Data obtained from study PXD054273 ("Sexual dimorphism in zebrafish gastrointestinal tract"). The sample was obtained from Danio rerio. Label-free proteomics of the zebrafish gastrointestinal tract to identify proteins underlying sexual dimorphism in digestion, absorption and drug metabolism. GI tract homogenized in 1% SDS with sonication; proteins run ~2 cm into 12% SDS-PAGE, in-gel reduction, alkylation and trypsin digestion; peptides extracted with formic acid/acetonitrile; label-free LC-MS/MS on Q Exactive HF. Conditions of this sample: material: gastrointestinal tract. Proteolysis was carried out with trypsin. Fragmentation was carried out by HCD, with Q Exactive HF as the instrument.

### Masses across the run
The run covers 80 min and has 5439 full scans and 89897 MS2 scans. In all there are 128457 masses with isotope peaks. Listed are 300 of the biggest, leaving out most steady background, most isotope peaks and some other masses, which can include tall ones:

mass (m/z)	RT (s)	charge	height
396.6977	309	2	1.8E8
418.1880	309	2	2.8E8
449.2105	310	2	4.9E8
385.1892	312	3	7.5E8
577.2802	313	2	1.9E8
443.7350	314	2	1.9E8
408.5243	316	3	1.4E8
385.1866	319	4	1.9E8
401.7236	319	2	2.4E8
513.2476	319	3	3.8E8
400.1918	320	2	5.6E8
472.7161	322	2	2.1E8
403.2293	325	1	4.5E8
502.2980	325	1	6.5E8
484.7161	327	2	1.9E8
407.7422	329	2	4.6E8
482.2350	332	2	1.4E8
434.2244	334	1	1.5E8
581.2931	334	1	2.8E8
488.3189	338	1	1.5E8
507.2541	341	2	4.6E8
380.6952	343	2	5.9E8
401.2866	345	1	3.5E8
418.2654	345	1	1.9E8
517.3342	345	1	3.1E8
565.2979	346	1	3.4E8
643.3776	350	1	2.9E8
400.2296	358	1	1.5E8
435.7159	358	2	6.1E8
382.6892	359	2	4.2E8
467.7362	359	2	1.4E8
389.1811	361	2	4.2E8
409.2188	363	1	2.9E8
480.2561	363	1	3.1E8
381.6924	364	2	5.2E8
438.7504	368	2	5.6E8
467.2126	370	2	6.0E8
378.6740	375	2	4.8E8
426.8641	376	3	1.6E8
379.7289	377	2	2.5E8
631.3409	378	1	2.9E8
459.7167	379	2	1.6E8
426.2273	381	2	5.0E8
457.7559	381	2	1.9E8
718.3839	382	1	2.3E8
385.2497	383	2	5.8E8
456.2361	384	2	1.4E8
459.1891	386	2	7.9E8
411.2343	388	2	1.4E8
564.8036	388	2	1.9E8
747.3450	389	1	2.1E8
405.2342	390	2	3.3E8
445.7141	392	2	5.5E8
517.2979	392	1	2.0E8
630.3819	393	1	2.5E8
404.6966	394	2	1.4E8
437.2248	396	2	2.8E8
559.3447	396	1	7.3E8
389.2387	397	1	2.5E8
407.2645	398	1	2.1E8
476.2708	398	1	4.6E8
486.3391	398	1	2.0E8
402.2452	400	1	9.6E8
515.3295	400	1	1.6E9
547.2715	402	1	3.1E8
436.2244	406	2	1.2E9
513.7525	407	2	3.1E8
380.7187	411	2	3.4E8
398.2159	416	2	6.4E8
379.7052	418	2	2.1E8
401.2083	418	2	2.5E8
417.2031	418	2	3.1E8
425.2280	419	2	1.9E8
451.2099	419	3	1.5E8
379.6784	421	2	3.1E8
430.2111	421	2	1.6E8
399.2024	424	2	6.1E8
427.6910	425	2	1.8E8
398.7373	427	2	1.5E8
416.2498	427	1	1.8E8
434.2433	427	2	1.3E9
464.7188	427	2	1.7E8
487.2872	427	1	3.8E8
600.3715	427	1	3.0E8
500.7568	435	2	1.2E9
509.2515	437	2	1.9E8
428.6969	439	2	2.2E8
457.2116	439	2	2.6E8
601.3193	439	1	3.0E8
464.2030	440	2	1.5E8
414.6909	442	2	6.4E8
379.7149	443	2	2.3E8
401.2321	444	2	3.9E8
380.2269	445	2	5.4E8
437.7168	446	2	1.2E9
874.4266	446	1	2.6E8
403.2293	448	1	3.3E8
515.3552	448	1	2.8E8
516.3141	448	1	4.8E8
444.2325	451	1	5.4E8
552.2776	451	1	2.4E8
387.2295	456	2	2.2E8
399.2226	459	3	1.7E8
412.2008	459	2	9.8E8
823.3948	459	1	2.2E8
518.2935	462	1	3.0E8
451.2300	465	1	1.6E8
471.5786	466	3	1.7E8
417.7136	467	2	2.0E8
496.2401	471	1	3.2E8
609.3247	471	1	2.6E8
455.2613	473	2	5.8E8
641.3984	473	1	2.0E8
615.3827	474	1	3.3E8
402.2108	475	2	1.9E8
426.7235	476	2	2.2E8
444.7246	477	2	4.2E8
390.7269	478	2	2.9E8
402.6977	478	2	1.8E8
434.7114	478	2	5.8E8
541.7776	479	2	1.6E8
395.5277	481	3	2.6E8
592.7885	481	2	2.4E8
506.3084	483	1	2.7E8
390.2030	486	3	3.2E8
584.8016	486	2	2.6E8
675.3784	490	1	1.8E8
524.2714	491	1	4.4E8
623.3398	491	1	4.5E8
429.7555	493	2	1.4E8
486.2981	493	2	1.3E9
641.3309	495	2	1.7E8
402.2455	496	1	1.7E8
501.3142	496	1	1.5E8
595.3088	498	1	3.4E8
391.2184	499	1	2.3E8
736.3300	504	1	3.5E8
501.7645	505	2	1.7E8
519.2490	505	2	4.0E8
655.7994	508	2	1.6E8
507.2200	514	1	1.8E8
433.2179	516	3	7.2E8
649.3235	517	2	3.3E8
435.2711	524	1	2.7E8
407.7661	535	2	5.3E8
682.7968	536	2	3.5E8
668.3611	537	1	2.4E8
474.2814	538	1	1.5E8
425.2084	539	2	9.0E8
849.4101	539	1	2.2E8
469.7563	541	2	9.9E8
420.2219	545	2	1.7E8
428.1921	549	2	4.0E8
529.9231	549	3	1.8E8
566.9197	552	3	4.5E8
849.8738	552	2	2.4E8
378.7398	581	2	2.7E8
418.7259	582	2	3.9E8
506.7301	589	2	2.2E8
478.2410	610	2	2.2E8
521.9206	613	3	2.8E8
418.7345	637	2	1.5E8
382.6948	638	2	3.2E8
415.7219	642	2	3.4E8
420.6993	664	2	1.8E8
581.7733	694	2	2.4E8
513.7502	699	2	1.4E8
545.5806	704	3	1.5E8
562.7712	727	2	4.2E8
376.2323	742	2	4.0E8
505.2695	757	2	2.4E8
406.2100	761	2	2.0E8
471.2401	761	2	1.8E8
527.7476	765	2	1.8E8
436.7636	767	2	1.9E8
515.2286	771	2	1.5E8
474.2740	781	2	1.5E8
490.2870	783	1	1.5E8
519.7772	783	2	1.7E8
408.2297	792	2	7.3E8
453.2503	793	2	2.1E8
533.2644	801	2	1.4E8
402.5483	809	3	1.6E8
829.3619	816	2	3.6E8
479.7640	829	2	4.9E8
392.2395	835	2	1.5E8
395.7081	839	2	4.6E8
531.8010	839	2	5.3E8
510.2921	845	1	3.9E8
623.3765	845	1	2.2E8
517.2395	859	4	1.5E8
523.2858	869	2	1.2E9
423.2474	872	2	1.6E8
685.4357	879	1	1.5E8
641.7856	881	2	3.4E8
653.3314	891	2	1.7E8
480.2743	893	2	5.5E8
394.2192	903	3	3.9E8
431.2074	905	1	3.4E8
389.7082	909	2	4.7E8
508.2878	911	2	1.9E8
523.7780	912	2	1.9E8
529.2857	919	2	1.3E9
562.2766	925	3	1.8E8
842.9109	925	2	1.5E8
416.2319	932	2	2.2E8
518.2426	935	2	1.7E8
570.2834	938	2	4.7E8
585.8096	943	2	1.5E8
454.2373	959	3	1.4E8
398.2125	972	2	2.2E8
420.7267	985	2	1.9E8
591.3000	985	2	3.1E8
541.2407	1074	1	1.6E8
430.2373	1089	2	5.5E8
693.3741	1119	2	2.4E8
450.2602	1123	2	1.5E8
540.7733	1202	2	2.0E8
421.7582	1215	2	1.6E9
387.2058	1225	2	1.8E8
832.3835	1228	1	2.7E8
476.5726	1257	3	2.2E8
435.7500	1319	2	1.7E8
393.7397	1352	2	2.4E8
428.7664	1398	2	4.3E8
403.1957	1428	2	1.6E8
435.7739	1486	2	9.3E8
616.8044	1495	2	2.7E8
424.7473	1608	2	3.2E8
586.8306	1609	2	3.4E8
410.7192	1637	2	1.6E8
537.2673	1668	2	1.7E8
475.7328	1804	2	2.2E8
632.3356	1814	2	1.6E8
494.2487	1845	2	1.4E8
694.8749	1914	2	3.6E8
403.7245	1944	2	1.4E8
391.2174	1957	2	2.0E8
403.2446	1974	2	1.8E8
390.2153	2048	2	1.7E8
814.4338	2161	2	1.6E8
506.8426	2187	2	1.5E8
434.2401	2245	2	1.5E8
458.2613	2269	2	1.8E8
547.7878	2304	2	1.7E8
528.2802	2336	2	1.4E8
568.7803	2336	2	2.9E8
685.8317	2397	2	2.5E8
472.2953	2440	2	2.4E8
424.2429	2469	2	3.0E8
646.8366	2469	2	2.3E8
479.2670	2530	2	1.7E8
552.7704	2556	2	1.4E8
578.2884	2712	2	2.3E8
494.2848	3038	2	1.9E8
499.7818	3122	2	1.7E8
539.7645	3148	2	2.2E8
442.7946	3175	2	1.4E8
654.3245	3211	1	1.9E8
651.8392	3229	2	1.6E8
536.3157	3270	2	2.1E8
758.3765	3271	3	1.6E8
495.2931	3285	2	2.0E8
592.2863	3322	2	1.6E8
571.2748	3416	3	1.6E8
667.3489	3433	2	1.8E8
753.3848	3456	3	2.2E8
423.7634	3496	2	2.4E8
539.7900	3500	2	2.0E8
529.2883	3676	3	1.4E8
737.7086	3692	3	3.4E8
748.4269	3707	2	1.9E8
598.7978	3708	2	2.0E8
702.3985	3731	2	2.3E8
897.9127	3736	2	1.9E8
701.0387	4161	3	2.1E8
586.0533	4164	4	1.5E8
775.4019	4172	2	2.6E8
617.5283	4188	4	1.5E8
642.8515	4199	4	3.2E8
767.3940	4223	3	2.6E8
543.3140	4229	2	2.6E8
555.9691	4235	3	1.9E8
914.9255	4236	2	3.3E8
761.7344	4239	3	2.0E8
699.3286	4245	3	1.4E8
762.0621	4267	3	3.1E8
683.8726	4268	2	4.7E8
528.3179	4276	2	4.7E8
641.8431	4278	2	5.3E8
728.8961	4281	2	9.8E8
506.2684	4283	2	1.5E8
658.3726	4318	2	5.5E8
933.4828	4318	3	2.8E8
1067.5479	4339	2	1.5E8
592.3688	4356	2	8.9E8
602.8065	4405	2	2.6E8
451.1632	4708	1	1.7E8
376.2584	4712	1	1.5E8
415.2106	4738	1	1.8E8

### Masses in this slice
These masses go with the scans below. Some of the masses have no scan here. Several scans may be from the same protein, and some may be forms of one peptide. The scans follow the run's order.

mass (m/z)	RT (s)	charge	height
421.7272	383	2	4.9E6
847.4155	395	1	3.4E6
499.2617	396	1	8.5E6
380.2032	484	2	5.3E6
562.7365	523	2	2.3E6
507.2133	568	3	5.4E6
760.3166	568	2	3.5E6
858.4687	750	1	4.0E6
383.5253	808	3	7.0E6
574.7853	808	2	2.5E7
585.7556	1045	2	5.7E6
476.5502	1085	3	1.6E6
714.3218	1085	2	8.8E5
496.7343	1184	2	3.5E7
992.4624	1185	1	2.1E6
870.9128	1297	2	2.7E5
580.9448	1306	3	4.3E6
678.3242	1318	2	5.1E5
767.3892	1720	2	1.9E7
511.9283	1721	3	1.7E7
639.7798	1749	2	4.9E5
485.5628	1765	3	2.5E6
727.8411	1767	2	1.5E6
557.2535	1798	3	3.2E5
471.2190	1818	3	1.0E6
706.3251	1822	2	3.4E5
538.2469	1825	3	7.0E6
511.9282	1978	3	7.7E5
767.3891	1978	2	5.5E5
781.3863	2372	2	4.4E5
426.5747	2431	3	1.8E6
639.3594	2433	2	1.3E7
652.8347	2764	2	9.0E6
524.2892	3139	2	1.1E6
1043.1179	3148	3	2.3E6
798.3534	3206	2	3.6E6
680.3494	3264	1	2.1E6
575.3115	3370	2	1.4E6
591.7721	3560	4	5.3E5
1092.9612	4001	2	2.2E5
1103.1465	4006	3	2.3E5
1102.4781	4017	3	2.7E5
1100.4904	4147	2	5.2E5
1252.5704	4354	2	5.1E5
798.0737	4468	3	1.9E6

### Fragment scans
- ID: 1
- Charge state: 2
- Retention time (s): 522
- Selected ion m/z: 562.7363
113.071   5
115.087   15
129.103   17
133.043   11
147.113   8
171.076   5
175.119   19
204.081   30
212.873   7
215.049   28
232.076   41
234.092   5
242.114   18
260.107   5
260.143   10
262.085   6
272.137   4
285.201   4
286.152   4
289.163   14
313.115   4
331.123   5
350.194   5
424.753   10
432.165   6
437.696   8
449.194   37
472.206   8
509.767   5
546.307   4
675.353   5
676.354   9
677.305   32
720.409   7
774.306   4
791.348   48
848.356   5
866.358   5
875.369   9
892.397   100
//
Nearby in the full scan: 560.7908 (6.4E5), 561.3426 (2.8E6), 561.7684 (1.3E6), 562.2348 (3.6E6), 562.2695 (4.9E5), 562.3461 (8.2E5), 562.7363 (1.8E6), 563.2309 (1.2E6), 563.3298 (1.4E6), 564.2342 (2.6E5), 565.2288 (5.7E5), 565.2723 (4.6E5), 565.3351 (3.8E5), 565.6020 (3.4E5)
Fragment annotation: 175.12: y1; 289.16: y2; 449.19: y3; 677.31: y5; 791.35: y6; 892.40: y7; 232.08: b2; 272.14: y2-NH3; 432.17: y3-NH3; 875.37: y7-NH3; 437.70: y7-H2O^2+; 204.08: a2; 234.09: internal-C(+57.02)T-CO; 262.09: internal-C(+57.02)T; 313.12: internal-TND-H2O; 331.12: internal-TND; 133.04: imm(C(cam))
Best hit: AC(+57.02)TNDLC(+57.02)NR selected as M+1
Confidence: high
Protein: Mucin-5B (muc2.1, A0AC58IXE6)

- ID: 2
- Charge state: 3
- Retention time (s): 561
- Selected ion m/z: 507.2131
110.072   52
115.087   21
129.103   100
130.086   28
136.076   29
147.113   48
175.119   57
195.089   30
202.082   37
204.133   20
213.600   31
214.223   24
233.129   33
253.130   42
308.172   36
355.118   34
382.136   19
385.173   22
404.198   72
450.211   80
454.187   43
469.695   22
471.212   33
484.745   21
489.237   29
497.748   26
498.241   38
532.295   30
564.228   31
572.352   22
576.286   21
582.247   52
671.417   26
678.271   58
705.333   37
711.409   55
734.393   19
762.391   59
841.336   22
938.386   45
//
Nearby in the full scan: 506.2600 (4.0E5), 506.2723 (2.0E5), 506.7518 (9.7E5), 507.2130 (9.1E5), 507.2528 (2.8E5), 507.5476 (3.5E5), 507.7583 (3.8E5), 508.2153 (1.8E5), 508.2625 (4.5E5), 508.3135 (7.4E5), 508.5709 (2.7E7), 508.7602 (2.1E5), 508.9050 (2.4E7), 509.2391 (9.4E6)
Fragment annotation: 147.11: y1; 404.20: y3; 564.23: y4; 678.27: y5; 841.34: y6; 938.39: y7; 469.70: y7^2+; 195.09: b2; 355.12: b3; 454.19: b4; 582.25: b5; 129.10: y1-H2O; 130.09: y1-NH3; 110.07: imm(H); 136.08: imm(Y)
Best hit: GHC(+57.02)VQPYNC(+57.02)PC(+57.02)K
Confidence: high
Protein: Mucin-5B (muc2.1, A0AC58IXE6)

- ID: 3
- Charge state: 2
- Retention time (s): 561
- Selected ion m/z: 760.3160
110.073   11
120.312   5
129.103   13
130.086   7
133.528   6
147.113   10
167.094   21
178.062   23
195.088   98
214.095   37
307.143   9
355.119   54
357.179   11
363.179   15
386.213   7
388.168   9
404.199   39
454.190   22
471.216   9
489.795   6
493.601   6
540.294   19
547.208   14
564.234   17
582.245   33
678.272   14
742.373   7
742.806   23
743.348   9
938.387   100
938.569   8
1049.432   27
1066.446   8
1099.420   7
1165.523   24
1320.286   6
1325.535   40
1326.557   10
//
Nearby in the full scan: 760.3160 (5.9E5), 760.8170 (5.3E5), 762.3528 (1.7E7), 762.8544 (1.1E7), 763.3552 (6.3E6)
Same neutral mass as scan 2, at another charge and at about the same time. Recurring here: that scan's b3, b4, b5, y1, y3, y4, y5 and y7.
Fragment annotation: 147.11: y1; 307.14: y2; 404.20: y3; 564.23: y4; 678.27: y5; 938.39: y7; 1066.45: y8; 1165.52: y9; 1325.54: y10; 195.09: b2; 355.12: b3; 454.19: b4; 582.25: b5; 129.10: y1-H2O; 130.09: y1-NH3; 547.21: y4-NH3; 1049.43: y8-NH3; 1099.42: b9-NH3; 167.09: a2; 388.17: internal-C(+57.02)VQ; 110.07: imm(H)
Best hit: GHC(+57.02)VQPYNC(+57.02)PC(+57.02)K
Confidence: high
Protein: Mucin-5B (muc2.1, A0AC58IXE6)

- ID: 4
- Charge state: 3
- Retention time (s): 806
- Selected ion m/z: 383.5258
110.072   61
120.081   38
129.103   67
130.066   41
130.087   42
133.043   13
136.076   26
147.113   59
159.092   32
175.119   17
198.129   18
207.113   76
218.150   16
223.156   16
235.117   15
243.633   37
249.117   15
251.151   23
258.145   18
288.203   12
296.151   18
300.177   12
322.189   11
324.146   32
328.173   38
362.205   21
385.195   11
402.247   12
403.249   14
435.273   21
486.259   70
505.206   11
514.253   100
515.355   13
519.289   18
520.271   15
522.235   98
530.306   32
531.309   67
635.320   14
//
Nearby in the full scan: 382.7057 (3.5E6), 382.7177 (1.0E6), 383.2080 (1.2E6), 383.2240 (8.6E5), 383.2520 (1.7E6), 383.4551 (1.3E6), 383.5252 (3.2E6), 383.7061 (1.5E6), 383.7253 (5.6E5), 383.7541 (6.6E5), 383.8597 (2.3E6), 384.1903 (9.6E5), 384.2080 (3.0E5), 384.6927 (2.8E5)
Fragment annotation: 147.11: y1; 362.21: y3; 522.24: y4; 635.32: y5; 328.17: b3; 514.25: b4; 129.10: y1-H2O; 130.09: y1-NH3; 258.15: y2-NH3; 505.21: y4-NH3; 249.12: b4-NH3^2+; 300.18: a3; 486.26: a4; 133.04: imm(C(cam)); 159.09: imm(W)
Best hit: RGNWLC(+57.02)SQK
Confidence: high
Protein: Mucin-5B (muc2.1, A0AC58IXE6)

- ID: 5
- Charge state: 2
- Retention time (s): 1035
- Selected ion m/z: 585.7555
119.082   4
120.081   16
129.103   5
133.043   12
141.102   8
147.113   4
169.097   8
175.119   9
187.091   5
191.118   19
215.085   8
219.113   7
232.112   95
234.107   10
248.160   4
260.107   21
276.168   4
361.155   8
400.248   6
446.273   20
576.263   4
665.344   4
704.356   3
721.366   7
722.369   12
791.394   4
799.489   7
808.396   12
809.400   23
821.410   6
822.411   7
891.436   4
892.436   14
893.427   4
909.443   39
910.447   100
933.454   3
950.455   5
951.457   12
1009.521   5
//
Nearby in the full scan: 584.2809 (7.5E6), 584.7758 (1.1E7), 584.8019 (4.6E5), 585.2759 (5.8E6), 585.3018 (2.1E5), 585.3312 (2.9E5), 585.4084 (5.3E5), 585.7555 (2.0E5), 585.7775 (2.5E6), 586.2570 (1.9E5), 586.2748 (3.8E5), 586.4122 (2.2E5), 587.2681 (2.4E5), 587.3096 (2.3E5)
Fragment annotation: 147.11: y1; 909.44: y8; 129.10: y1-H2O; 120.08: imm(F); 133.04: imm(C(cam))
Best hit: TC(+57.02)GLC(+57.02)GNFNK
Confidence: low
Protein: Mucin-5B (muc2.1, A0AC58IXE6), if the peptide is right

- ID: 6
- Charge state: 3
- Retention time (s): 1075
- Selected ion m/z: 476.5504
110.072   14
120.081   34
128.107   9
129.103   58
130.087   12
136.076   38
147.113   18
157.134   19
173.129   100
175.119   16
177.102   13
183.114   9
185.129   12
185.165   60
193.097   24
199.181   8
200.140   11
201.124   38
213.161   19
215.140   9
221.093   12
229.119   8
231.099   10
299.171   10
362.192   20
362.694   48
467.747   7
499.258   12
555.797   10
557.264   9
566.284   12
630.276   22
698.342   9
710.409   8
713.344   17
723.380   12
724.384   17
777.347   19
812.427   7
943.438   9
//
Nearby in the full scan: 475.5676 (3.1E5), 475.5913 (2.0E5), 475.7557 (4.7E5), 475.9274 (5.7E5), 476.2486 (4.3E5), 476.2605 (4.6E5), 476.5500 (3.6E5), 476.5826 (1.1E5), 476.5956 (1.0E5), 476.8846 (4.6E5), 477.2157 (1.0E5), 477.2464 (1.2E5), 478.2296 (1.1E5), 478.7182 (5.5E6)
Fragment annotation: 175.12: y1; 630.28: y5; 777.35: y6; 201.12: b2; 713.34: y6-CH4SO; 943.44: y8-CH4SO; 183.11: b2-H2O; 173.13: a2; 110.07: imm(H); 120.08: imm(F); 136.08: imm(Y)
Best hit: TVGYTEFGNM(+15.99)HR
Confidence: fairly high
Protein: Mucin-5B (muc2.1, A0AC58IXE6)

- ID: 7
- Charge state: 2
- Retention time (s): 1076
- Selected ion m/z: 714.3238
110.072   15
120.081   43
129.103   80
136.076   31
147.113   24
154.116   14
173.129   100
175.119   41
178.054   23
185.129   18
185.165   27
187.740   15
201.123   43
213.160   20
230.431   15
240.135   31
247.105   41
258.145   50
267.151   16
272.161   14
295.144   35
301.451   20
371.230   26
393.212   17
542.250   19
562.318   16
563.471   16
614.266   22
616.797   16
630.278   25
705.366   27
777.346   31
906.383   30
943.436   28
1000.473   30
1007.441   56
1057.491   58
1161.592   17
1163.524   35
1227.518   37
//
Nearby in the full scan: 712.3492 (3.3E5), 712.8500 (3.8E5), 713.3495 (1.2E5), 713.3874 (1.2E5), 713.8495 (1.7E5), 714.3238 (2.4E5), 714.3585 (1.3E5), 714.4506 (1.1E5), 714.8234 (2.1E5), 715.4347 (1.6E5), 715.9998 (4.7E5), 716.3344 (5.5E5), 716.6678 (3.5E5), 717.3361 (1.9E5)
Same neutral mass as scan 6, at another charge and at about the same time. Recurring here: that scan's b2, y1, y5 and y6.
Fragment annotation: 175.12: y1; 630.28: y5; 777.35: y6; 906.38: y7; 1007.44: y8; 1227.52: y10; 614.27: y10^2+; 201.12: b2; 258.15: b3; 943.44: y8-CH4SO; 1163.52: y10-CH4SO; 240.14: b3-H2O; 173.13: a2; 110.07: imm(H); 120.08: imm(F); 136.08: imm(Y)
Best hit: TVGYTEFGNM(+15.99)HR
Confidence: high
Protein: Mucin-5B (muc2.1, A0AC58IXE6)

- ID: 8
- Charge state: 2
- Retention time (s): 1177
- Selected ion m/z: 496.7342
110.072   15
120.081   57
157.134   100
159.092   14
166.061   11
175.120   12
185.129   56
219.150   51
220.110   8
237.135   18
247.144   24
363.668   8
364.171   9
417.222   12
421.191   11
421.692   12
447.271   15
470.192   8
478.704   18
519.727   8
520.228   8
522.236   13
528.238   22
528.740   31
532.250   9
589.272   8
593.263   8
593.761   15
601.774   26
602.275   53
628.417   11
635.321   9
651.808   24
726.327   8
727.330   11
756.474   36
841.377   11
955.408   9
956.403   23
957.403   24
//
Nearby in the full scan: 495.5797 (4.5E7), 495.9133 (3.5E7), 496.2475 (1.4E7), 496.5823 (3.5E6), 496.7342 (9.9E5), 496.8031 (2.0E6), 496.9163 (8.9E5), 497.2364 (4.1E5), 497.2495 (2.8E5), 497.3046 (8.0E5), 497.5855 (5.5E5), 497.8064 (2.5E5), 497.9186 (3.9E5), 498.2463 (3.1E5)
Fragment annotation: 522.24: y4; 635.32: y5; 159.09: imm(W)
Best hit: GNWLC(+57.02)SQK
Confidence: fairly high
Protein: Mucin-5B (muc2.1, A0AC58IXE6)

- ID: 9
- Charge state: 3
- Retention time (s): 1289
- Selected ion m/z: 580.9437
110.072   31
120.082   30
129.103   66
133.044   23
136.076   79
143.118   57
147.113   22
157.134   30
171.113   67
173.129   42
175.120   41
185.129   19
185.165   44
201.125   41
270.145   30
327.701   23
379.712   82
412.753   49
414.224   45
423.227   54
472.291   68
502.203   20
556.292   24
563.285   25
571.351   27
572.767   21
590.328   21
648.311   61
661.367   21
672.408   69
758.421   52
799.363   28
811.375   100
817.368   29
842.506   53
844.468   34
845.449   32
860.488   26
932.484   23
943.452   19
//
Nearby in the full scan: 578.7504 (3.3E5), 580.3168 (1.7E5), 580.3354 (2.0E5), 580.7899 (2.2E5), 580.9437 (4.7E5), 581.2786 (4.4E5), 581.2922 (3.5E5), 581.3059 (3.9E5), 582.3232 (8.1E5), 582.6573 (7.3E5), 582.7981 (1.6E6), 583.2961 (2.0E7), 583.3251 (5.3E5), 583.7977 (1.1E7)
Fragment annotation: 147.11: y1; 648.31: y6; 811.38: y7; 556.29: b5; 817.37: b7; 129.10: y1-H2O; 799.36: b7-H2O; 110.07: imm(H); 133.04: imm(C(cam)); 136.08: imm(Y)
Best hit: KC(+57.02)PGIC(+57.02)TIYGSGHYK
Confidence: fairly high
Protein: Mucin-5B (muc2.1, A0AC58IXE6)

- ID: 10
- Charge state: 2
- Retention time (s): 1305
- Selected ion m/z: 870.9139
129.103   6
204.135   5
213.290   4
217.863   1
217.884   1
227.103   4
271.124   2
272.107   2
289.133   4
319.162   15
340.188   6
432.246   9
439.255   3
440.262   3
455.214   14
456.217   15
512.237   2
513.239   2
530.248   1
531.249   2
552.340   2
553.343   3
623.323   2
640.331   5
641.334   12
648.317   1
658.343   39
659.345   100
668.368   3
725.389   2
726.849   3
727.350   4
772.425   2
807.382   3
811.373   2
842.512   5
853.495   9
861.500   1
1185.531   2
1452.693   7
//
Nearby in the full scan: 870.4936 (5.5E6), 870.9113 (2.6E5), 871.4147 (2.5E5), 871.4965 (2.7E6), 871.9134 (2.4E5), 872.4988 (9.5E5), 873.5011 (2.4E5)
Fragment annotation: 811.37: y7; 1185.53: y10; 1452.69: y13; 726.85: y13^2+; 289.13: b2; 129.10: y1-H2O; 271.12: b2-H2O; 272.11: b2-NH3; 727.35: y13^2+ 13C
Best hit: KC(+57.02)PGIC(+57.02)TIYGSGHYK
Confidence: fairly high
Protein: Mucin-5B (muc2.1, A0AC58IXE6)

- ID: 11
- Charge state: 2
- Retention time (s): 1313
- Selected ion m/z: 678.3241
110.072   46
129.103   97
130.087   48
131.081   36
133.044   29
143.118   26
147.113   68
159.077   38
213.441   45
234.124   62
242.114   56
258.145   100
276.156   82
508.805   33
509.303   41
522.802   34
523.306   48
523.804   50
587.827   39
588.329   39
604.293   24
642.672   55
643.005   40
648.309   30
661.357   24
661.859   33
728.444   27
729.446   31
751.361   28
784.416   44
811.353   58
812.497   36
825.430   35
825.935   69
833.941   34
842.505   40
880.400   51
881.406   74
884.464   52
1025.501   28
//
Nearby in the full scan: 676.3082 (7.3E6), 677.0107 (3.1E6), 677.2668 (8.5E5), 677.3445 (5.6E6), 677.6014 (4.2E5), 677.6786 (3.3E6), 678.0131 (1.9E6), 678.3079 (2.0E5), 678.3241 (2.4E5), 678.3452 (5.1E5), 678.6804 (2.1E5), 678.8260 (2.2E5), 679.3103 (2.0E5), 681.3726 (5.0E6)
Fragment annotation: 147.11: y1; 648.31: y6; 1025.50: y9; 129.10: y1-H2O; 130.09: y1-NH3; 143.12: a2; 110.07: imm(H); 133.04: imm(C(cam))
Best hit: GIC(+57.02)TIYGSGHYK
Confidence: low
Protein: Mucin-5B (muc2.1, A0AC58IXE6), if the peptide is right

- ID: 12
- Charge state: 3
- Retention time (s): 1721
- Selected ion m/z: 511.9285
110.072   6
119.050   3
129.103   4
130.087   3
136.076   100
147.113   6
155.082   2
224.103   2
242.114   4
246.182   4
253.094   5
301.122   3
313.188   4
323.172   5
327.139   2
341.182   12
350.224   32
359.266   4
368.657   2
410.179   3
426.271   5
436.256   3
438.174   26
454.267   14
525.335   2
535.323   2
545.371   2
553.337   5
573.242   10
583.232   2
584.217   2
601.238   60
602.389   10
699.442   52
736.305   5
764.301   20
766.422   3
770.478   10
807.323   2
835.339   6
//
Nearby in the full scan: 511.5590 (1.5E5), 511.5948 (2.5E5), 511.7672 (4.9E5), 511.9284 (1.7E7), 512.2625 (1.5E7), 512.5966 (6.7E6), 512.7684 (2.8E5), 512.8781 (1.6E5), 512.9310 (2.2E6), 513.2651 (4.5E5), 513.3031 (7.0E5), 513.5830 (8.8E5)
Fragment annotation: 147.11: y1; 246.18: y2; 359.27: y3; 545.37: y5; 602.39: y6; 699.44: y7; 350.22: y7^2+; 770.48: y8; 253.09: b2; 438.17: b4; 601.24: b5; 301.12: b5^2+; 764.30: b6; 835.34: b7; 129.10: y1-H2O; 130.09: y1-NH3; 583.23: b5-H2O; 584.22: b5-NH3; 410.18: a4; 573.24: a5; 736.31: a6; 155.08: internal-PG; 224.10: internal-PGS-H2O; 242.11: internal-PGS; 341.18: internal-PGSV; 454.27: internal-PGSVI; 553.34: internal-PGSVIV; 110.07: imm(H); 136.08: imm(Y)
Best hit: HDGQYYAPGSVIVK
Confidence: high
Protein: Mucin-5B (muc2.1, A0AC58IXE6)

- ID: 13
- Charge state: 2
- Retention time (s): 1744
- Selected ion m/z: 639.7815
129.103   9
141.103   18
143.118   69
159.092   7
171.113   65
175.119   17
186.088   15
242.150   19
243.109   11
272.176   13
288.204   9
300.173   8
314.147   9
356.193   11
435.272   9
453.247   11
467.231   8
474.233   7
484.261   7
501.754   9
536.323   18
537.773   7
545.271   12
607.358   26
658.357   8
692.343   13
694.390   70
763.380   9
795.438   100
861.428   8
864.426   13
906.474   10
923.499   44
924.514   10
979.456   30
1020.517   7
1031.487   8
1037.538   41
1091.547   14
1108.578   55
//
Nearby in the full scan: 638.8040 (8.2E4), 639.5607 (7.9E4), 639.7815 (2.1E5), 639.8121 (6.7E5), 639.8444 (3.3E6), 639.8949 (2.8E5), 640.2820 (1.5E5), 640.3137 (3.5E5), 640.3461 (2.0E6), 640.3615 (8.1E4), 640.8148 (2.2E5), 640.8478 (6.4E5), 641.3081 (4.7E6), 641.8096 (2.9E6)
Fragment annotation: 861.43: y7; 129.10: y1-H2O
Best hit: ADC(+57.02)ADLLEDEK
Confidence: low
Protein: Mucin-5B (muc2.1, A0AC58IXE6), if the peptide is right

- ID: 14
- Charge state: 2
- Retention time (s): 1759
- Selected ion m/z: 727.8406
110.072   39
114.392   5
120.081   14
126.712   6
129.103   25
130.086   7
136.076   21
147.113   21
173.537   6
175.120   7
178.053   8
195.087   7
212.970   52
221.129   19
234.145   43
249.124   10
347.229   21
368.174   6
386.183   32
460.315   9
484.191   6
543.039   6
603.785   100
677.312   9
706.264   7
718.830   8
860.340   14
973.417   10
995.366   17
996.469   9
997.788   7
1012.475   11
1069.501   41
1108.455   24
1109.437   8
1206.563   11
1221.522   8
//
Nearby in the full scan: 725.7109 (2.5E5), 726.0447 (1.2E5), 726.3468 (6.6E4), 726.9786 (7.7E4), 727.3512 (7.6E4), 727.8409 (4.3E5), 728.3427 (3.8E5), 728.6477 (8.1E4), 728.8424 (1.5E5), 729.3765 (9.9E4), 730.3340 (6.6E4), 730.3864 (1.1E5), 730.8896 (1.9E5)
Fragment annotation: 147.11: y1; 234.15: y2; 347.23: y3; 460.32: y4; 1012.48: y8; 1069.50: y9; 1206.56: y10; 603.79: y10^2+; 677.31: y11^2+; 249.12: b2; 386.18: b3; 995.37: b8; 1108.46: b9; 1221.52: b10; 129.10: y1-H2O; 130.09: y1-NH3; 368.17: b3-H2O; 221.13: a2; 718.83: prec-H2O^2+; 195.09: internal-HG; 110.07: imm(H); 120.08: imm(F); 136.08: imm(Y)
Best hit: TFHGDC(+57.02)NYLLSK
Confidence: high
Protein: Mucin-5B (muc2.1, A0AC58IXE6)

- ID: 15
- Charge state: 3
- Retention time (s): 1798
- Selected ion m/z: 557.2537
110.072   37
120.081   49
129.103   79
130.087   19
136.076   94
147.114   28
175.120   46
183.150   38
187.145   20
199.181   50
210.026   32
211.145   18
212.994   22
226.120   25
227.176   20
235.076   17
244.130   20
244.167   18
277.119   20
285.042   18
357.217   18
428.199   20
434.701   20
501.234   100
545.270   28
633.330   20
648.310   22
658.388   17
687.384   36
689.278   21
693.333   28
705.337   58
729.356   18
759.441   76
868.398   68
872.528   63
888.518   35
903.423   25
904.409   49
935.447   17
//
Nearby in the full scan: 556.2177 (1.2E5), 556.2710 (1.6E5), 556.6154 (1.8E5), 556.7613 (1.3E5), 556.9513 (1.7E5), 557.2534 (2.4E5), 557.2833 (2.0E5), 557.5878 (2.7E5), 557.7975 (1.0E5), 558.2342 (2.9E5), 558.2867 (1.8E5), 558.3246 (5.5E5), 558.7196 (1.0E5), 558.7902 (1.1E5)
Fragment annotation: 147.11: y1; 648.31: y5; 705.34: y6; 868.40: y7; 434.70: y7^2+; 428.20: b4; 689.28: b6; 129.10: y1-H2O; 130.09: y1-NH3; 110.07: imm(H); 136.08: imm(Y)
Best hit: C(+57.02)PGIC(+57.02)TIYGSGH(+57.02)YK
Confidence: very low
Protein: Mucin-5B (muc2.1, A0AC58IXE6), if the peptide is right

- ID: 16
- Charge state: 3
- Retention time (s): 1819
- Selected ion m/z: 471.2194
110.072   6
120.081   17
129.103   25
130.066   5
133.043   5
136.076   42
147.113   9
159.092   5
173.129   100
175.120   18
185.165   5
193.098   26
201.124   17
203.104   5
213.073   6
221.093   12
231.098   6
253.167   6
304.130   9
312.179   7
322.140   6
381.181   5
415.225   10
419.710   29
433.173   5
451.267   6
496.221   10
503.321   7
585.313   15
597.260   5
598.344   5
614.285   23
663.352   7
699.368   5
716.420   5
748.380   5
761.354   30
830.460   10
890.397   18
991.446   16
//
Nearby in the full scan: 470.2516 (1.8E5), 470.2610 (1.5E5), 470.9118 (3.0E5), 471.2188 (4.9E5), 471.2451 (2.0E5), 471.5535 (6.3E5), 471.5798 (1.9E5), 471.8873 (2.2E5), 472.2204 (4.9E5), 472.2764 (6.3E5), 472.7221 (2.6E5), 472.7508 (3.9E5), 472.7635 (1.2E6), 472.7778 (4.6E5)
Compared with scan 6, the neutral mass is about 15.99 Da lighter. Shared peaks include that scan's b2 and y1. Shifted by that mass: that scan's y5 to 614.29, y6 to 761.35.
Fragment annotation: 175.12: y1; 312.18: y2; 614.29: y5; 761.35: y6; 381.18: y6^2+; 890.40: y7; 991.45: y8; 496.22: y8^2+; 201.12: b2; 597.26: y5-NH3; 173.13: a2; 193.10: internal-GY-CO; 203.10: internal-TE-CO; 221.09: internal-GY; 231.10: internal-TE; 304.13: internal-GYT-H2O; 322.14: internal-GYT; 110.07: imm(H); 120.08: imm(F); 136.08: imm(Y)
Best hit: TVGYTEFGNMHR
Confidence: high
Protein: Mucin-5B (muc2.1, A0AC58IXE6)
Likely also present: LRWEYC(+57.02)DLKK [z=3] - 147.11: y1; 503.32: y4; 585.31: b4; 663.35: y5; 748.38: b5

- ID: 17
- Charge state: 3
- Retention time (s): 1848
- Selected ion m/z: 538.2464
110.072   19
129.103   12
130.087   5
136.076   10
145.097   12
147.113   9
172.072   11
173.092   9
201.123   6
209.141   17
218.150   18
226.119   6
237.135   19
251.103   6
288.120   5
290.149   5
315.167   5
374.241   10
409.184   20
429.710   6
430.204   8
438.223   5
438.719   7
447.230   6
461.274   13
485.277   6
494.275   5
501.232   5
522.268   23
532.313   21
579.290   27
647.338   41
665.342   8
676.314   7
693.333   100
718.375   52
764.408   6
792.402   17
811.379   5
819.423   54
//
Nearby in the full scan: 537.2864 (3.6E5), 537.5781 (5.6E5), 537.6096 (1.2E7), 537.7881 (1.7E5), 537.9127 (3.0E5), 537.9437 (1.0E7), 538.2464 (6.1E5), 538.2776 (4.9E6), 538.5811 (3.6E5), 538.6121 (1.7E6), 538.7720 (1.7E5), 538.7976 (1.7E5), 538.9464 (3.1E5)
Fragment annotation: 147.11: y1; 447.23: y3; 811.38: y7; 129.10: y1-H2O; 130.09: y1-NH3; 430.20: y3-NH3; 110.07: imm(H); 136.08: imm(Y)
Best hit: C(+57.02)PGIC(+57.02)TIYGSGHYK
Confidence: low
Protein: Mucin-5B (muc2.1, A0AC58IXE6), if the peptide is right
Likely also present: HVGDLGNVTADASGVAK [z=3] - 218.15: y2; 237.14: b2; 374.24: y4; 409.18: b4; 461.27: y5; 522.27: b5; 579.29: b6; 647.34: y7; 693.33: b7; 718.38: y8; 792.40: b8; 819.42: y9

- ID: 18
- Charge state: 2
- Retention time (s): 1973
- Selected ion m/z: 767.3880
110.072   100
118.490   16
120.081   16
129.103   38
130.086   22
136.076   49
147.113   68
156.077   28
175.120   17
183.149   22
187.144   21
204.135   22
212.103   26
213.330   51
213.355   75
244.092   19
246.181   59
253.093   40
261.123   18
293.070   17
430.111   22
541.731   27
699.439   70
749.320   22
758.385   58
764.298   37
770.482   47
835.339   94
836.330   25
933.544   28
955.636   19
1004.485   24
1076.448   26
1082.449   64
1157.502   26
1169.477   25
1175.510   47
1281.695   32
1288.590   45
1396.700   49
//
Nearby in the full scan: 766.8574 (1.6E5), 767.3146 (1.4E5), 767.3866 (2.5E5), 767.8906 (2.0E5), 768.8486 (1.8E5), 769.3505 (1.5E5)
The same neutral mass as scan 12, in a different charge state, but 4 min later. The peaks in common include scan 12's b2, b6, b7, y1, y2, y7 and y8.
Fragment annotation: 147.11: y1; 246.18: y2; 699.44: y7; 770.48: y8; 933.54: y9; 1281.70: y12; 1396.70: y13; 253.09: b2; 764.30: b6; 835.34: b7; 1076.45: b10; 1175.51: b11; 1288.59: b12; 129.10: y1-H2O; 130.09: y1-NH3; 1157.50: b11-H2O; 758.39: prec-H2O^2+; 110.07: imm(H); 136.08: imm(Y)
Best hit: HDGQYYAPGSVIVK
Confidence: high
Protein: Mucin-5B (muc2.1, A0AC58IXE6)

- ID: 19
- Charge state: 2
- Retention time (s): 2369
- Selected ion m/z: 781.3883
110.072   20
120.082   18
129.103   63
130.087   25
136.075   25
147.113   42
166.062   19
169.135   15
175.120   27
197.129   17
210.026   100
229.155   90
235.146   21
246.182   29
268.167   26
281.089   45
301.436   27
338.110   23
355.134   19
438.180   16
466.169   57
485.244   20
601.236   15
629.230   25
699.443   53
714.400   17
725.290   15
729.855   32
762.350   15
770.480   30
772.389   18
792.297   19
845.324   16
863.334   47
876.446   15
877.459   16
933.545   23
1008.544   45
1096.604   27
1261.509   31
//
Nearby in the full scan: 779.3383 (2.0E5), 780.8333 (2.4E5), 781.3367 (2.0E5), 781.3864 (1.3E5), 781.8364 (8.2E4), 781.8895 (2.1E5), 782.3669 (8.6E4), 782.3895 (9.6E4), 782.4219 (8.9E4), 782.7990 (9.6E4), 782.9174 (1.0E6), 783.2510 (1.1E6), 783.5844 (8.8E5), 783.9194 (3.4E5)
Compared with scan 12, this peptide measures about 28.00 Da heavier. Recurring here: that scan's y1, y2, y7 and y8. Moved by the same mass: scan 12's b2 to 281.09, b4 to 466.17, b5 to 629.23, b6 to 792.30, b7 to 863.33.
Fragment annotation: 147.11: y1; 246.18: y2; 699.44: y7; 770.48: y8; 933.55: y9; 1096.60: y10; 166.06: b1; 281.09: b2; 338.11: b3; 466.17: b4; 629.23: b5; 792.30: b6; 863.33: b7; 129.10: y1-H2O; 130.09: y1-NH3; 229.16: y2-NH3; 845.32: b7-H2O; 601.24: a5; 772.39: prec-H2O^2+; 110.07: imm(H); 136.08: imm(Y)
Best hit: (+27.99)-HDGQYYAPGSVIVK
Confidence: fairly high
Protein: Mucin-5B (muc2.1, A0AC58IXE6)

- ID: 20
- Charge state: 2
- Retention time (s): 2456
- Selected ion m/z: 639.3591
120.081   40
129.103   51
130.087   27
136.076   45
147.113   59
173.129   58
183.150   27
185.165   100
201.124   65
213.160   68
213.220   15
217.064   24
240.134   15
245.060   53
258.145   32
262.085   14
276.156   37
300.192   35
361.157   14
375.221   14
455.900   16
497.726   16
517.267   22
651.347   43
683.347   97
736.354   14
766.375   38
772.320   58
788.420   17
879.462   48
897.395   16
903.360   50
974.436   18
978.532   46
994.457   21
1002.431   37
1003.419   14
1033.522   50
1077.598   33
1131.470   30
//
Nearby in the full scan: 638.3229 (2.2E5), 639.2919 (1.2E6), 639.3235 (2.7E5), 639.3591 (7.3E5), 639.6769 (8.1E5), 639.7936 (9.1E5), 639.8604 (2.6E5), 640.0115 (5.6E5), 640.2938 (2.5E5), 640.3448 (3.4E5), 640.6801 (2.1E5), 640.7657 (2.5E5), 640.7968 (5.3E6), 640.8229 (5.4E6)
Fragment annotation: 147.11: y1; 766.38: y6; 879.46: y7; 978.53: y8; 1077.60: y9; 201.12: b2; 300.19: b3; 129.10: y1-H2O; 130.09: y1-NH3; 173.13: a2; 120.08: imm(F)
Best hit: SIVVLFDNDKK
Confidence: fairly high
Protein: Mucin-5B (muc2.1, A0AC58IXE6)

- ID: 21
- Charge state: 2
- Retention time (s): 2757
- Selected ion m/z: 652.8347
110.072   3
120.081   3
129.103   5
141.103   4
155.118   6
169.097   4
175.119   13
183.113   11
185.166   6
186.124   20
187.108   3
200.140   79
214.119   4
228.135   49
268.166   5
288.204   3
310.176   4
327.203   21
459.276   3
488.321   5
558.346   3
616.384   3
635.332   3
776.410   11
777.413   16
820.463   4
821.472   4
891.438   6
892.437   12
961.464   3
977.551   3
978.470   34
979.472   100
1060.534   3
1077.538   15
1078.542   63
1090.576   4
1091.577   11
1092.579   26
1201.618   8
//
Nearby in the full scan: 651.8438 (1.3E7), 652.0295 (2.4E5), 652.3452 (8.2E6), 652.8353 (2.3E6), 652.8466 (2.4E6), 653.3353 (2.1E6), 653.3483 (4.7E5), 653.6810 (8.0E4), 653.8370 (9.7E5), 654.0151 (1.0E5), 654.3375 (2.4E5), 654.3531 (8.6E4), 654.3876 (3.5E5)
Fragment annotation: 175.12: y1; 288.20: y2; 488.32: y4; 616.38: y5; 776.41: y6; 891.44: y7; 978.47: y8; 1077.54: y9; 228.14: b2; 327.20: b3; 310.18: b3-NH3; 200.14: a2; 169.10: internal-VS-H2O; 187.11: internal-VS
Best hit: NLVSDC(+57.02)QSLIR
Confidence: high
Protein: Mucin-5B (muc2.1, A0AC58IXE6)

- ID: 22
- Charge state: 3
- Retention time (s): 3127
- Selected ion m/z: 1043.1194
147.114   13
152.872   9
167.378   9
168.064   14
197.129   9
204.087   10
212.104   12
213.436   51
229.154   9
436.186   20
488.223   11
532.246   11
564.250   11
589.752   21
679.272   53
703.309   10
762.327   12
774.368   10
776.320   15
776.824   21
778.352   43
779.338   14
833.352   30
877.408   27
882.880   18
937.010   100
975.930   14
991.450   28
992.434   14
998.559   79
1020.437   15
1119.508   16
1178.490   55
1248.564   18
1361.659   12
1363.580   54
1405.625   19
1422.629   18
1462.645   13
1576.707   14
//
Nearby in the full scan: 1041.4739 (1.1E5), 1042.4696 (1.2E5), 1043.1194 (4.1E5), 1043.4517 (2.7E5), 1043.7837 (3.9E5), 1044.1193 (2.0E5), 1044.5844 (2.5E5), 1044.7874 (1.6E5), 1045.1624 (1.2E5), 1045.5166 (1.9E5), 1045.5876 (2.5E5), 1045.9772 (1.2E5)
Fragment annotation: 147.11: y1; 436.19: y3; 564.25: y4; 679.27: y5; 778.35: y6; 877.41: y7; 991.45: y8; 1119.51: y9; 1248.56: y10; 1363.58: y11; 1462.65: y12; 1576.71: y13; 197.13: b2; 1178.49: b10; 589.75: b10^2+; 1422.63: b12; 776.32: b13^2+; 833.35: b14^2+; 882.88: b15^2+; 703.31: b12-NH3^2+; 212.10: internal-PN; 776.82: b13^2+ 13C
Best hit: VPNPTHQC(+57.02)EDPFENVDEQNVVDQC(+57.02)EK
Confidence: high
Protein: Mucin-5B (muc2.1, A0AC58IXE6)

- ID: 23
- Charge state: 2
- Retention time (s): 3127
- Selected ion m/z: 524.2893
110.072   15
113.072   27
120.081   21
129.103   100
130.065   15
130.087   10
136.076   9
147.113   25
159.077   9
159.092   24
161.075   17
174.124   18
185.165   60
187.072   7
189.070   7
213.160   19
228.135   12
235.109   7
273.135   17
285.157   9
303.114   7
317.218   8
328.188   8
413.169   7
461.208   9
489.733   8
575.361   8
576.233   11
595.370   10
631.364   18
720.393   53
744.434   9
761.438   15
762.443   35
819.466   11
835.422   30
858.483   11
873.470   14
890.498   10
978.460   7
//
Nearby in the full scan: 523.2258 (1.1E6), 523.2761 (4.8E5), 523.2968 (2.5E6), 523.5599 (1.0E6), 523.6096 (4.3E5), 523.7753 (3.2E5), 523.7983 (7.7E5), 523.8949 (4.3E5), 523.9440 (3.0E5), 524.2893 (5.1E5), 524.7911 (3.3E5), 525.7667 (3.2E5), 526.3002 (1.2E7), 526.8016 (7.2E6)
Fragment annotation: 147.11: y1; 720.39: y6; 835.42: y7; 213.16: b2; 328.19: b3; 129.10: y1-H2O; 130.09: y1-NH3; 185.17: a2; 413.17: internal-DPEA; 136.08: imm(Y)
Best hit: VLDPEAYIK
Confidence: low
Protein: Mucin-5B (muc2.1, A0AC58IXE6), if the peptide is right

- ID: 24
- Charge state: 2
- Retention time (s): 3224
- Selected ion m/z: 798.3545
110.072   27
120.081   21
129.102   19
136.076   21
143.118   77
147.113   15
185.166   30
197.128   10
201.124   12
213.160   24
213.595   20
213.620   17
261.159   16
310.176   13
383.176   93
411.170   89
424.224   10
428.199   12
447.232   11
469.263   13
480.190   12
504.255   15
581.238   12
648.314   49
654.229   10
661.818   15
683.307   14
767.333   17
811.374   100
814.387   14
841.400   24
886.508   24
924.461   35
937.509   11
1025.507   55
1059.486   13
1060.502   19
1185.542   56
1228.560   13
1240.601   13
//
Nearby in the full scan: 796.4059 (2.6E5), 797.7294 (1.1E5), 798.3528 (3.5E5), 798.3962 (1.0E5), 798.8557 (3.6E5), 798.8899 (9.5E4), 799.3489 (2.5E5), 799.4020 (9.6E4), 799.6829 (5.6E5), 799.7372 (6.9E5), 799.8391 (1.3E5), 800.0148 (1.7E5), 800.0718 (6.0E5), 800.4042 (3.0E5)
Against scan 9, the neutral mass is about 145.11 Da lighter. The peaks in common include scan 9's y1, y6 and y7. Moved by the same mass: that scan's b5 to 411.17 (b4 here).
Fragment annotation: 147.11: y1; 310.18: y2; 447.23: y3; 504.26: y4; 648.31: y6; 811.37: y7; 924.46: y8; 1025.51: y9; 1185.54: y10; 411.17: b4; 129.10: y1-H2O; 654.23: b6-H2O; 767.33: b7-H2O; 383.18: a4; 428.20: internal-PGIC(+57.02); 110.07: imm(H); 136.08: imm(Y)
Best hit: C(+39.99)PGIC(+57.02)TIYGSGHYK
Confidence: medium
Protein: Mucin-5B (muc2.1, A0AC58IXE6), if the peptide is right

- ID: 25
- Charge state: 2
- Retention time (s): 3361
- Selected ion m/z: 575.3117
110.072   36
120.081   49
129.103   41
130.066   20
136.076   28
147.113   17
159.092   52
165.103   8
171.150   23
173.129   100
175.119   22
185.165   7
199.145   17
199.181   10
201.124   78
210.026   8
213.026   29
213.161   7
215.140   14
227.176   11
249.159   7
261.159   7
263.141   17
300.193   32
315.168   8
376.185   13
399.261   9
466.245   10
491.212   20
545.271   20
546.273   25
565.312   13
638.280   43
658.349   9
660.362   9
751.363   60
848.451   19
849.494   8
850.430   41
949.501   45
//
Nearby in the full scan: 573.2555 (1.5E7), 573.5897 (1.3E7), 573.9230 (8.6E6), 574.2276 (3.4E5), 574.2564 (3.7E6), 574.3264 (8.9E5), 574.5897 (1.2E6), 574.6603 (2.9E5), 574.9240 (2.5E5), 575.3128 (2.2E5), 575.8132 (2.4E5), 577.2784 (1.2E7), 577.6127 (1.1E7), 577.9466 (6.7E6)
Relative to scan 20, the neutral mass is about 128.09 Da lighter. Recurring here: scan 20's b2, b3 and y1. Moved by the same mass: that scan's y6 to 638.28 (y5 here), y7 to 751.36 (y6 here), y8 to 850.43 (y7 here), y9 to 949.50 (y8 here).
Fragment annotation: 147.11: y1; 376.19: y3; 491.21: y4; 638.28: y5; 751.36: y6; 850.43: y7; 949.50: y8; 201.12: b2; 300.19: b3; 399.26: b4; 129.10: y1-H2O; 466.25: y8-H2O^2+; 173.13: a2; 171.15: internal-VV-CO; 185.17: internal-IV-CO; 199.15: internal-VV; 213.16: internal-IV; 261.16: internal-LF; 120.08: imm(F)
Best hit: SIVVLFDNDK
Confidence: high
Protein: Mucin-5B (muc2.1, A0AC58IXE6)

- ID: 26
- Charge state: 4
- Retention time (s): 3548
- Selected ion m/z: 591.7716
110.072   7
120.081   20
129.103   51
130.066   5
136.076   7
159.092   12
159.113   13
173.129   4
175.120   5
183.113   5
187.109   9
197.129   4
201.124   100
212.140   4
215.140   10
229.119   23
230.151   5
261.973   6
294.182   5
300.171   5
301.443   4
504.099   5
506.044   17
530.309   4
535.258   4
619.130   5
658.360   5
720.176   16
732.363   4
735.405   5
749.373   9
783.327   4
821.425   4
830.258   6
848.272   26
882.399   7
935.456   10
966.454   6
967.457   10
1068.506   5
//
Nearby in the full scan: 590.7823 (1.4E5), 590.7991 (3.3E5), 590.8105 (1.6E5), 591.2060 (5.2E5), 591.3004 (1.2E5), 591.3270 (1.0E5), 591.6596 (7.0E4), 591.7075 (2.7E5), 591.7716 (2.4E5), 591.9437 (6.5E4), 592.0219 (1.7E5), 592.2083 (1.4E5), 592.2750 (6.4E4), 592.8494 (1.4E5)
Fragment annotation: 294.18: y2; 749.37: y6; 935.46: y7; 187.11: b2; 129.10: y1-H2O; 159.11: a2; 110.07: imm(H); 120.08: imm(F); 159.09: imm(W)
Best hit: VSPSNHVNSIC(+57.02)SM(+15.99)WGNFHFK
Confidence: low
Protein: Mucin-5B (muc2.1, A0AC58IXE6), if the peptide is right

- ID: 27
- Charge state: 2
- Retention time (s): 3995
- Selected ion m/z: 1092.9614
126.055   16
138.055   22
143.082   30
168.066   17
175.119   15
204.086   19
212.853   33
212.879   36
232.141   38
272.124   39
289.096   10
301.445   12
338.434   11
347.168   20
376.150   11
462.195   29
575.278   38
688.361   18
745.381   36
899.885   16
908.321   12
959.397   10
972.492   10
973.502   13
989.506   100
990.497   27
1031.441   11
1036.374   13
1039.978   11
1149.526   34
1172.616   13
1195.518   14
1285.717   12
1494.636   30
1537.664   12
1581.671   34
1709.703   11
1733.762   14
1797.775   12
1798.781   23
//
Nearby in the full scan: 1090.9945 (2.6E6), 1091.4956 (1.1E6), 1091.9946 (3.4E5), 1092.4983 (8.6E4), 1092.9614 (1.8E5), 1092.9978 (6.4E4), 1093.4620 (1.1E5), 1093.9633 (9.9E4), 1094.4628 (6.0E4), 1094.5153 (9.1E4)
Fragment annotation: 175.12: y1; 232.14: y2; 347.17: y3; 462.20: y4; 575.28: y5; 688.36: y6; 745.38: y7; 989.51: y9; 1149.53: y10; 1494.64: y13; 1581.67: y14; 1709.70: y15; 908.32: b8; 1036.37: b9; 972.49: y9-NH3; 289.10: internal-C(+57.02)Q; 973.50: y9-NH3 13C
Best hit: SLDC(+57.02)QSGC(+57.02)QC(+57.02)PFGLLDDGR
Confidence: high
Protein: Mucin-5B (muc2.1, A0AC58IXE6)

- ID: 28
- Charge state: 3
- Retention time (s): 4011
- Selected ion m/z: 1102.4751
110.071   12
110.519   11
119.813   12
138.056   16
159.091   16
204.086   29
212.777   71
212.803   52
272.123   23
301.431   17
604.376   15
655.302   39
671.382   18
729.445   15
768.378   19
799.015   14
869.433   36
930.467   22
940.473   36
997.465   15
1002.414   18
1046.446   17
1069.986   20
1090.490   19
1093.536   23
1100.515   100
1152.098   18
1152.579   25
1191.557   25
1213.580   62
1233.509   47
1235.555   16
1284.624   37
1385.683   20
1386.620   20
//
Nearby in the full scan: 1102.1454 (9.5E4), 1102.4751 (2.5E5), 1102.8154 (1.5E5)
Fragment annotation: 655.30: y5; 768.38: y6; 869.43: y7; 940.47: y8; 1100.52: y9; 1213.58: y10; 1284.62: y11; 1385.68: y12; 1235.56: y21^2+; 1233.51: b10
Best hit: AC(+57.02)TNDLC(+57.02)NRQPEDEDTTALC(+57.02)ATLTEYSR selected as M+1
Confidence: fairly high
Protein: Mucin-5B (muc2.1, A0AC58IXE6)

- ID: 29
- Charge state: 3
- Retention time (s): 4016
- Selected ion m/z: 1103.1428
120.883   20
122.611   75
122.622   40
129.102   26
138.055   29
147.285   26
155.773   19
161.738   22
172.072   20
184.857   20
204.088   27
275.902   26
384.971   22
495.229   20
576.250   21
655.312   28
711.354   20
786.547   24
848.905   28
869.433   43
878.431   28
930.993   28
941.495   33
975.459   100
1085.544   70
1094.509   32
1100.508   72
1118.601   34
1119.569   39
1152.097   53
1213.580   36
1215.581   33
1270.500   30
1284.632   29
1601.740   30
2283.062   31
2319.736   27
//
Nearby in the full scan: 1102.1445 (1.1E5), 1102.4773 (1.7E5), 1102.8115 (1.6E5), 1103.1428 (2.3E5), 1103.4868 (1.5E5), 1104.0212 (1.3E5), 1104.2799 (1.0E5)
Fragment annotation: 655.31: y5; 869.43: y7; 1100.51: y9; 1213.58: y10; 1284.63: y11; 1601.74: y14
Best hit: AC(+57.02)TN(+0.98)DLC(+57.02)NRQPEDEDTTALC(+57.02)ATLTEYSR selected as M+2
Confidence: very low
Could also be: AC(+57.02)TNDLC(+57.02)N(+0.98)RQPEDEDTTALC(+57.02)ATLTEYSR selected as M+2 (very low); AC(+57.02)TNDLC(+57.02)NRQPEDEDTTALC(+57.02)ATLTEYSR selected as M+3 (very low)
Deamidation and a 13C precursor both add about 1 Da.
Protein: Mucin-5B (muc2.1, A0AC58IXE6), if the peptide is right

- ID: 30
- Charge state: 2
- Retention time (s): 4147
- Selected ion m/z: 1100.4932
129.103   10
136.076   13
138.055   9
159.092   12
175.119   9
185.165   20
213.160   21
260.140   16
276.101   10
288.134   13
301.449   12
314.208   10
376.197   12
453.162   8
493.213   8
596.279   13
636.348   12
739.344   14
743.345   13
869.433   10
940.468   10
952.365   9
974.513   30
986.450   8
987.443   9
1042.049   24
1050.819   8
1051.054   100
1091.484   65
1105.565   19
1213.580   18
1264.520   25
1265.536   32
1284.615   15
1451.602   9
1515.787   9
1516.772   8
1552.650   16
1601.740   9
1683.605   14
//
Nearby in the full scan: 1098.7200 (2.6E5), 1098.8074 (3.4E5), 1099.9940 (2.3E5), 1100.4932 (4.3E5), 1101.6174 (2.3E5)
Fragment annotation: 175.12: y1; 869.43: y7; 940.47: y8; 1213.58: y10; 1284.62: y11; 1601.74: y14; 453.16: b4-NH3; 1091.48: prec-H2O^2+; 136.08: imm(Y)
Best hit: QPEDEDTTALC(+57.02)ATLTEYSR
Confidence: fairly high
Protein: Mucin-5B (muc2.1, A0AC58IXE6)

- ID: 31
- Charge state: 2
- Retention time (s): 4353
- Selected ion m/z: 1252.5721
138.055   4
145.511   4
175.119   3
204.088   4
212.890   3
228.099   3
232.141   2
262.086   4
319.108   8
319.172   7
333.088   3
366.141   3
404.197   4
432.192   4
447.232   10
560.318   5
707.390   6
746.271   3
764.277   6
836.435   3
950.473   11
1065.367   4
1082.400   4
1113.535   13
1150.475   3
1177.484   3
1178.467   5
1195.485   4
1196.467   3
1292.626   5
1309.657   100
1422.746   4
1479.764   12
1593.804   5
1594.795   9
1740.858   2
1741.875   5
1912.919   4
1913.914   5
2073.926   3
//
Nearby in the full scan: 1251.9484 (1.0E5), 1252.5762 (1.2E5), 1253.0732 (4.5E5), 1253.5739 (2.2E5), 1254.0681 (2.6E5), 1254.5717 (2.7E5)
Fragment annotation: 175.12: y1; 232.14: y2; 319.17: y3; 447.23: y4; 560.32: y5; 707.39: y6; 836.44: y7; 950.47: y8; 1113.54: y9; 1309.66: y11; 1422.75: y12; 1479.76: y13; 1593.80: y14; 1740.86: y15; 1912.92: y17; 262.09: b2; 319.11: b3; 432.19: b4; 764.28: b7; 1082.40: b10; 1195.49: b11; 1292.63: y11-NH3; 1177.48: b11-H2O; 1178.47: b11-NH3; 404.20: a4; 333.09: internal-C(+57.02)GD; 1594.80: y14 13C; 1913.91: y17 13C
Best hit: TC(+57.02)GLC(+57.02)GDFNGIPVYNEFIQSGR
Confidence: high
Protein: Mucin-5B (muc2.1, A0AC58IXE6)

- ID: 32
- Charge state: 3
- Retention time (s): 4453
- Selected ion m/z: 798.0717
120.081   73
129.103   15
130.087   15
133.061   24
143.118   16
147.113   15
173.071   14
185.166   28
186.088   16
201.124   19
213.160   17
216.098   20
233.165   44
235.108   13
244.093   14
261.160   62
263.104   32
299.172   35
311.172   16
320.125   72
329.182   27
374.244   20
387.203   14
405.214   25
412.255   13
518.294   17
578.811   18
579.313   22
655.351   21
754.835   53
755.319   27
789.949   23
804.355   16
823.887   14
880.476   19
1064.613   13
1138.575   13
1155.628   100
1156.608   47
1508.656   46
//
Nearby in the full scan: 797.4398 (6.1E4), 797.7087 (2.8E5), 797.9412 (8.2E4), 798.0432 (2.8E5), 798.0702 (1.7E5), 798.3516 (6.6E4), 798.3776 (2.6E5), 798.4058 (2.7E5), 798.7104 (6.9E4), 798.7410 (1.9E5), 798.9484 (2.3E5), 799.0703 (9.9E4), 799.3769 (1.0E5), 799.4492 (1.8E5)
Fragment annotation: 147.11: y1; 1508.66: y12; 754.84: y12^2+; 804.36: y13^2+; 261.16: b2; 374.24: b3; 129.10: y1-H2O; 130.09: y1-NH3; 233.17: a2; 299.17: internal-LGQ; 412.26: internal-ILGQ; 120.08: imm(F)
Best hit: FIILGQIVPC(+57.02)FTHETDTC(+57.02)LK
Confidence: fairly high
Protein: Mucin-5B (muc2.1, A0AC58IXE6)

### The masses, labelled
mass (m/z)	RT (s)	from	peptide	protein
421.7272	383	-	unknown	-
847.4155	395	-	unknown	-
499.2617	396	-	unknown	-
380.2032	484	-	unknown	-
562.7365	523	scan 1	AC(+57.02)TNDLC(+57.02)NR selected as M+1	muc2.1
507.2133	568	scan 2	GHC(+57.02)VQPYNC(+57.02)PC(+57.02)K	muc2.1
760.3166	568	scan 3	GHC(+57.02)VQPYNC(+57.02)PC(+57.02)K	muc2.1
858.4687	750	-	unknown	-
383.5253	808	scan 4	RGNWLC(+57.02)SQK	muc2.1
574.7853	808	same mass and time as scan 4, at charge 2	RGNWLC(+57.02)SQK	muc2.1
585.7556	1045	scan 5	TC(+57.02)GLC(+57.02)GNFNK (uncertain)	muc2.1, if the peptide is right
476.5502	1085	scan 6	TVGYTEFGNM(+15.99)HR	muc2.1
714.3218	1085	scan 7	TVGYTEFGNM(+15.99)HR	muc2.1
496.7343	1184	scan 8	GNWLC(+57.02)SQK	muc2.1
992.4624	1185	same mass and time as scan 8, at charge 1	GNWLC(+57.02)SQK	muc2.1
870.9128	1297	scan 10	KC(+57.02)PGIC(+57.02)TIYGSGHYK	muc2.1
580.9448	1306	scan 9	KC(+57.02)PGIC(+57.02)TIYGSGHYK	muc2.1
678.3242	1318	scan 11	GIC(+57.02)TIYGSGHYK (uncertain)	muc2.1, if the peptide is right
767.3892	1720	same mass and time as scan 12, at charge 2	HDGQYYAPGSVIVK	muc2.1
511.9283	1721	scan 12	HDGQYYAPGSVIVK	muc2.1
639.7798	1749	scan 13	ADC(+57.02)ADLLEDEK (uncertain)	muc2.1, if the peptide is right
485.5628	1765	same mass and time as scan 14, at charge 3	TFHGDC(+57.02)NYLLSK	muc2.1
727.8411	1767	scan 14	TFHGDC(+57.02)NYLLSK	muc2.1
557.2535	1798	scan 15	C(+57.02)PGIC(+57.02)TIYGSGH(+57.02)YK (only a guess)	muc2.1, if the peptide is right
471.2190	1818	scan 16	TVGYTEFGNMHR	muc2.1
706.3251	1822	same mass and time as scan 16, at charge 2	TVGYTEFGNMHR	muc2.1
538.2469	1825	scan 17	C(+57.02)PGIC(+57.02)TIYGSGHYK (uncertain)	muc2.1, if the peptide is right
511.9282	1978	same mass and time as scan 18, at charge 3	HDGQYYAPGSVIVK	muc2.1
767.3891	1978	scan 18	HDGQYYAPGSVIVK	muc2.1
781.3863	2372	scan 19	(+27.99)-HDGQYYAPGSVIVK	muc2.1
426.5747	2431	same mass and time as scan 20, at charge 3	SIVVLFDNDKK	muc2.1
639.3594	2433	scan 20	SIVVLFDNDKK	muc2.1
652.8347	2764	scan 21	NLVSDC(+57.02)QSLIR	muc2.1
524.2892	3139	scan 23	VLDPEAYIK (uncertain)	muc2.1, if the peptide is right
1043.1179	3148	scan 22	VPNPTHQC(+57.02)EDPFENVDEQNVVDQC(+57.02)EK	muc2.1
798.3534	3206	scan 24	C(+39.99)PGIC(+57.02)TIYGSGHYK (uncertain)	muc2.1, if the peptide is right
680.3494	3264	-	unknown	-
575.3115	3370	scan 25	SIVVLFDNDK	muc2.1
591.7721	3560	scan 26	VSPSNHVNSIC(+57.02)SM(+15.99)WGNFHFK (uncertain)	muc2.1, if the peptide is right
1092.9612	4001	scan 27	SLDC(+57.02)QSGC(+57.02)QC(+57.02)PFGLLDDGR	muc2.1
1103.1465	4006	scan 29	AC(+57.02)TN(+0.98)DLC(+57.02)NRQPEDEDTTALC(+57.02)ATLTEYSR selected as M+2 (only a guess)	muc2.1, if the peptide is right
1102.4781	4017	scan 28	AC(+57.02)TNDLC(+57.02)NRQPEDEDTTALC(+57.02)ATLTEYSR selected as M+1	muc2.1
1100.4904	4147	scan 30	QPEDEDTTALC(+57.02)ATLTEYSR	muc2.1
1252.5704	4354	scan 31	TC(+57.02)GLC(+57.02)GDFNGIPVYNEFIQSGR	muc2.1
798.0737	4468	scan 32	FIILGQIVPC(+57.02)FTHETDTC(+57.02)LK	muc2.1

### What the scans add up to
- Scans 1, 2, 3, 4, 6, 7, 8, 9, 10, 12, 14, 16, 18, 19, 20, 21, 22, 25, 27, 28, 30, 31 and 32: 17 peptides of Mucin-5B (muc2.1, A0AC58IXE6). These scans cover residues 60-70, 161-220, 249-276, 410-421, 428-458, 795-839 and 848-871 of its 3308 residues. Scans 5, 11, 13, 15, 17, 23, 24, 26 and 29 may belong here too.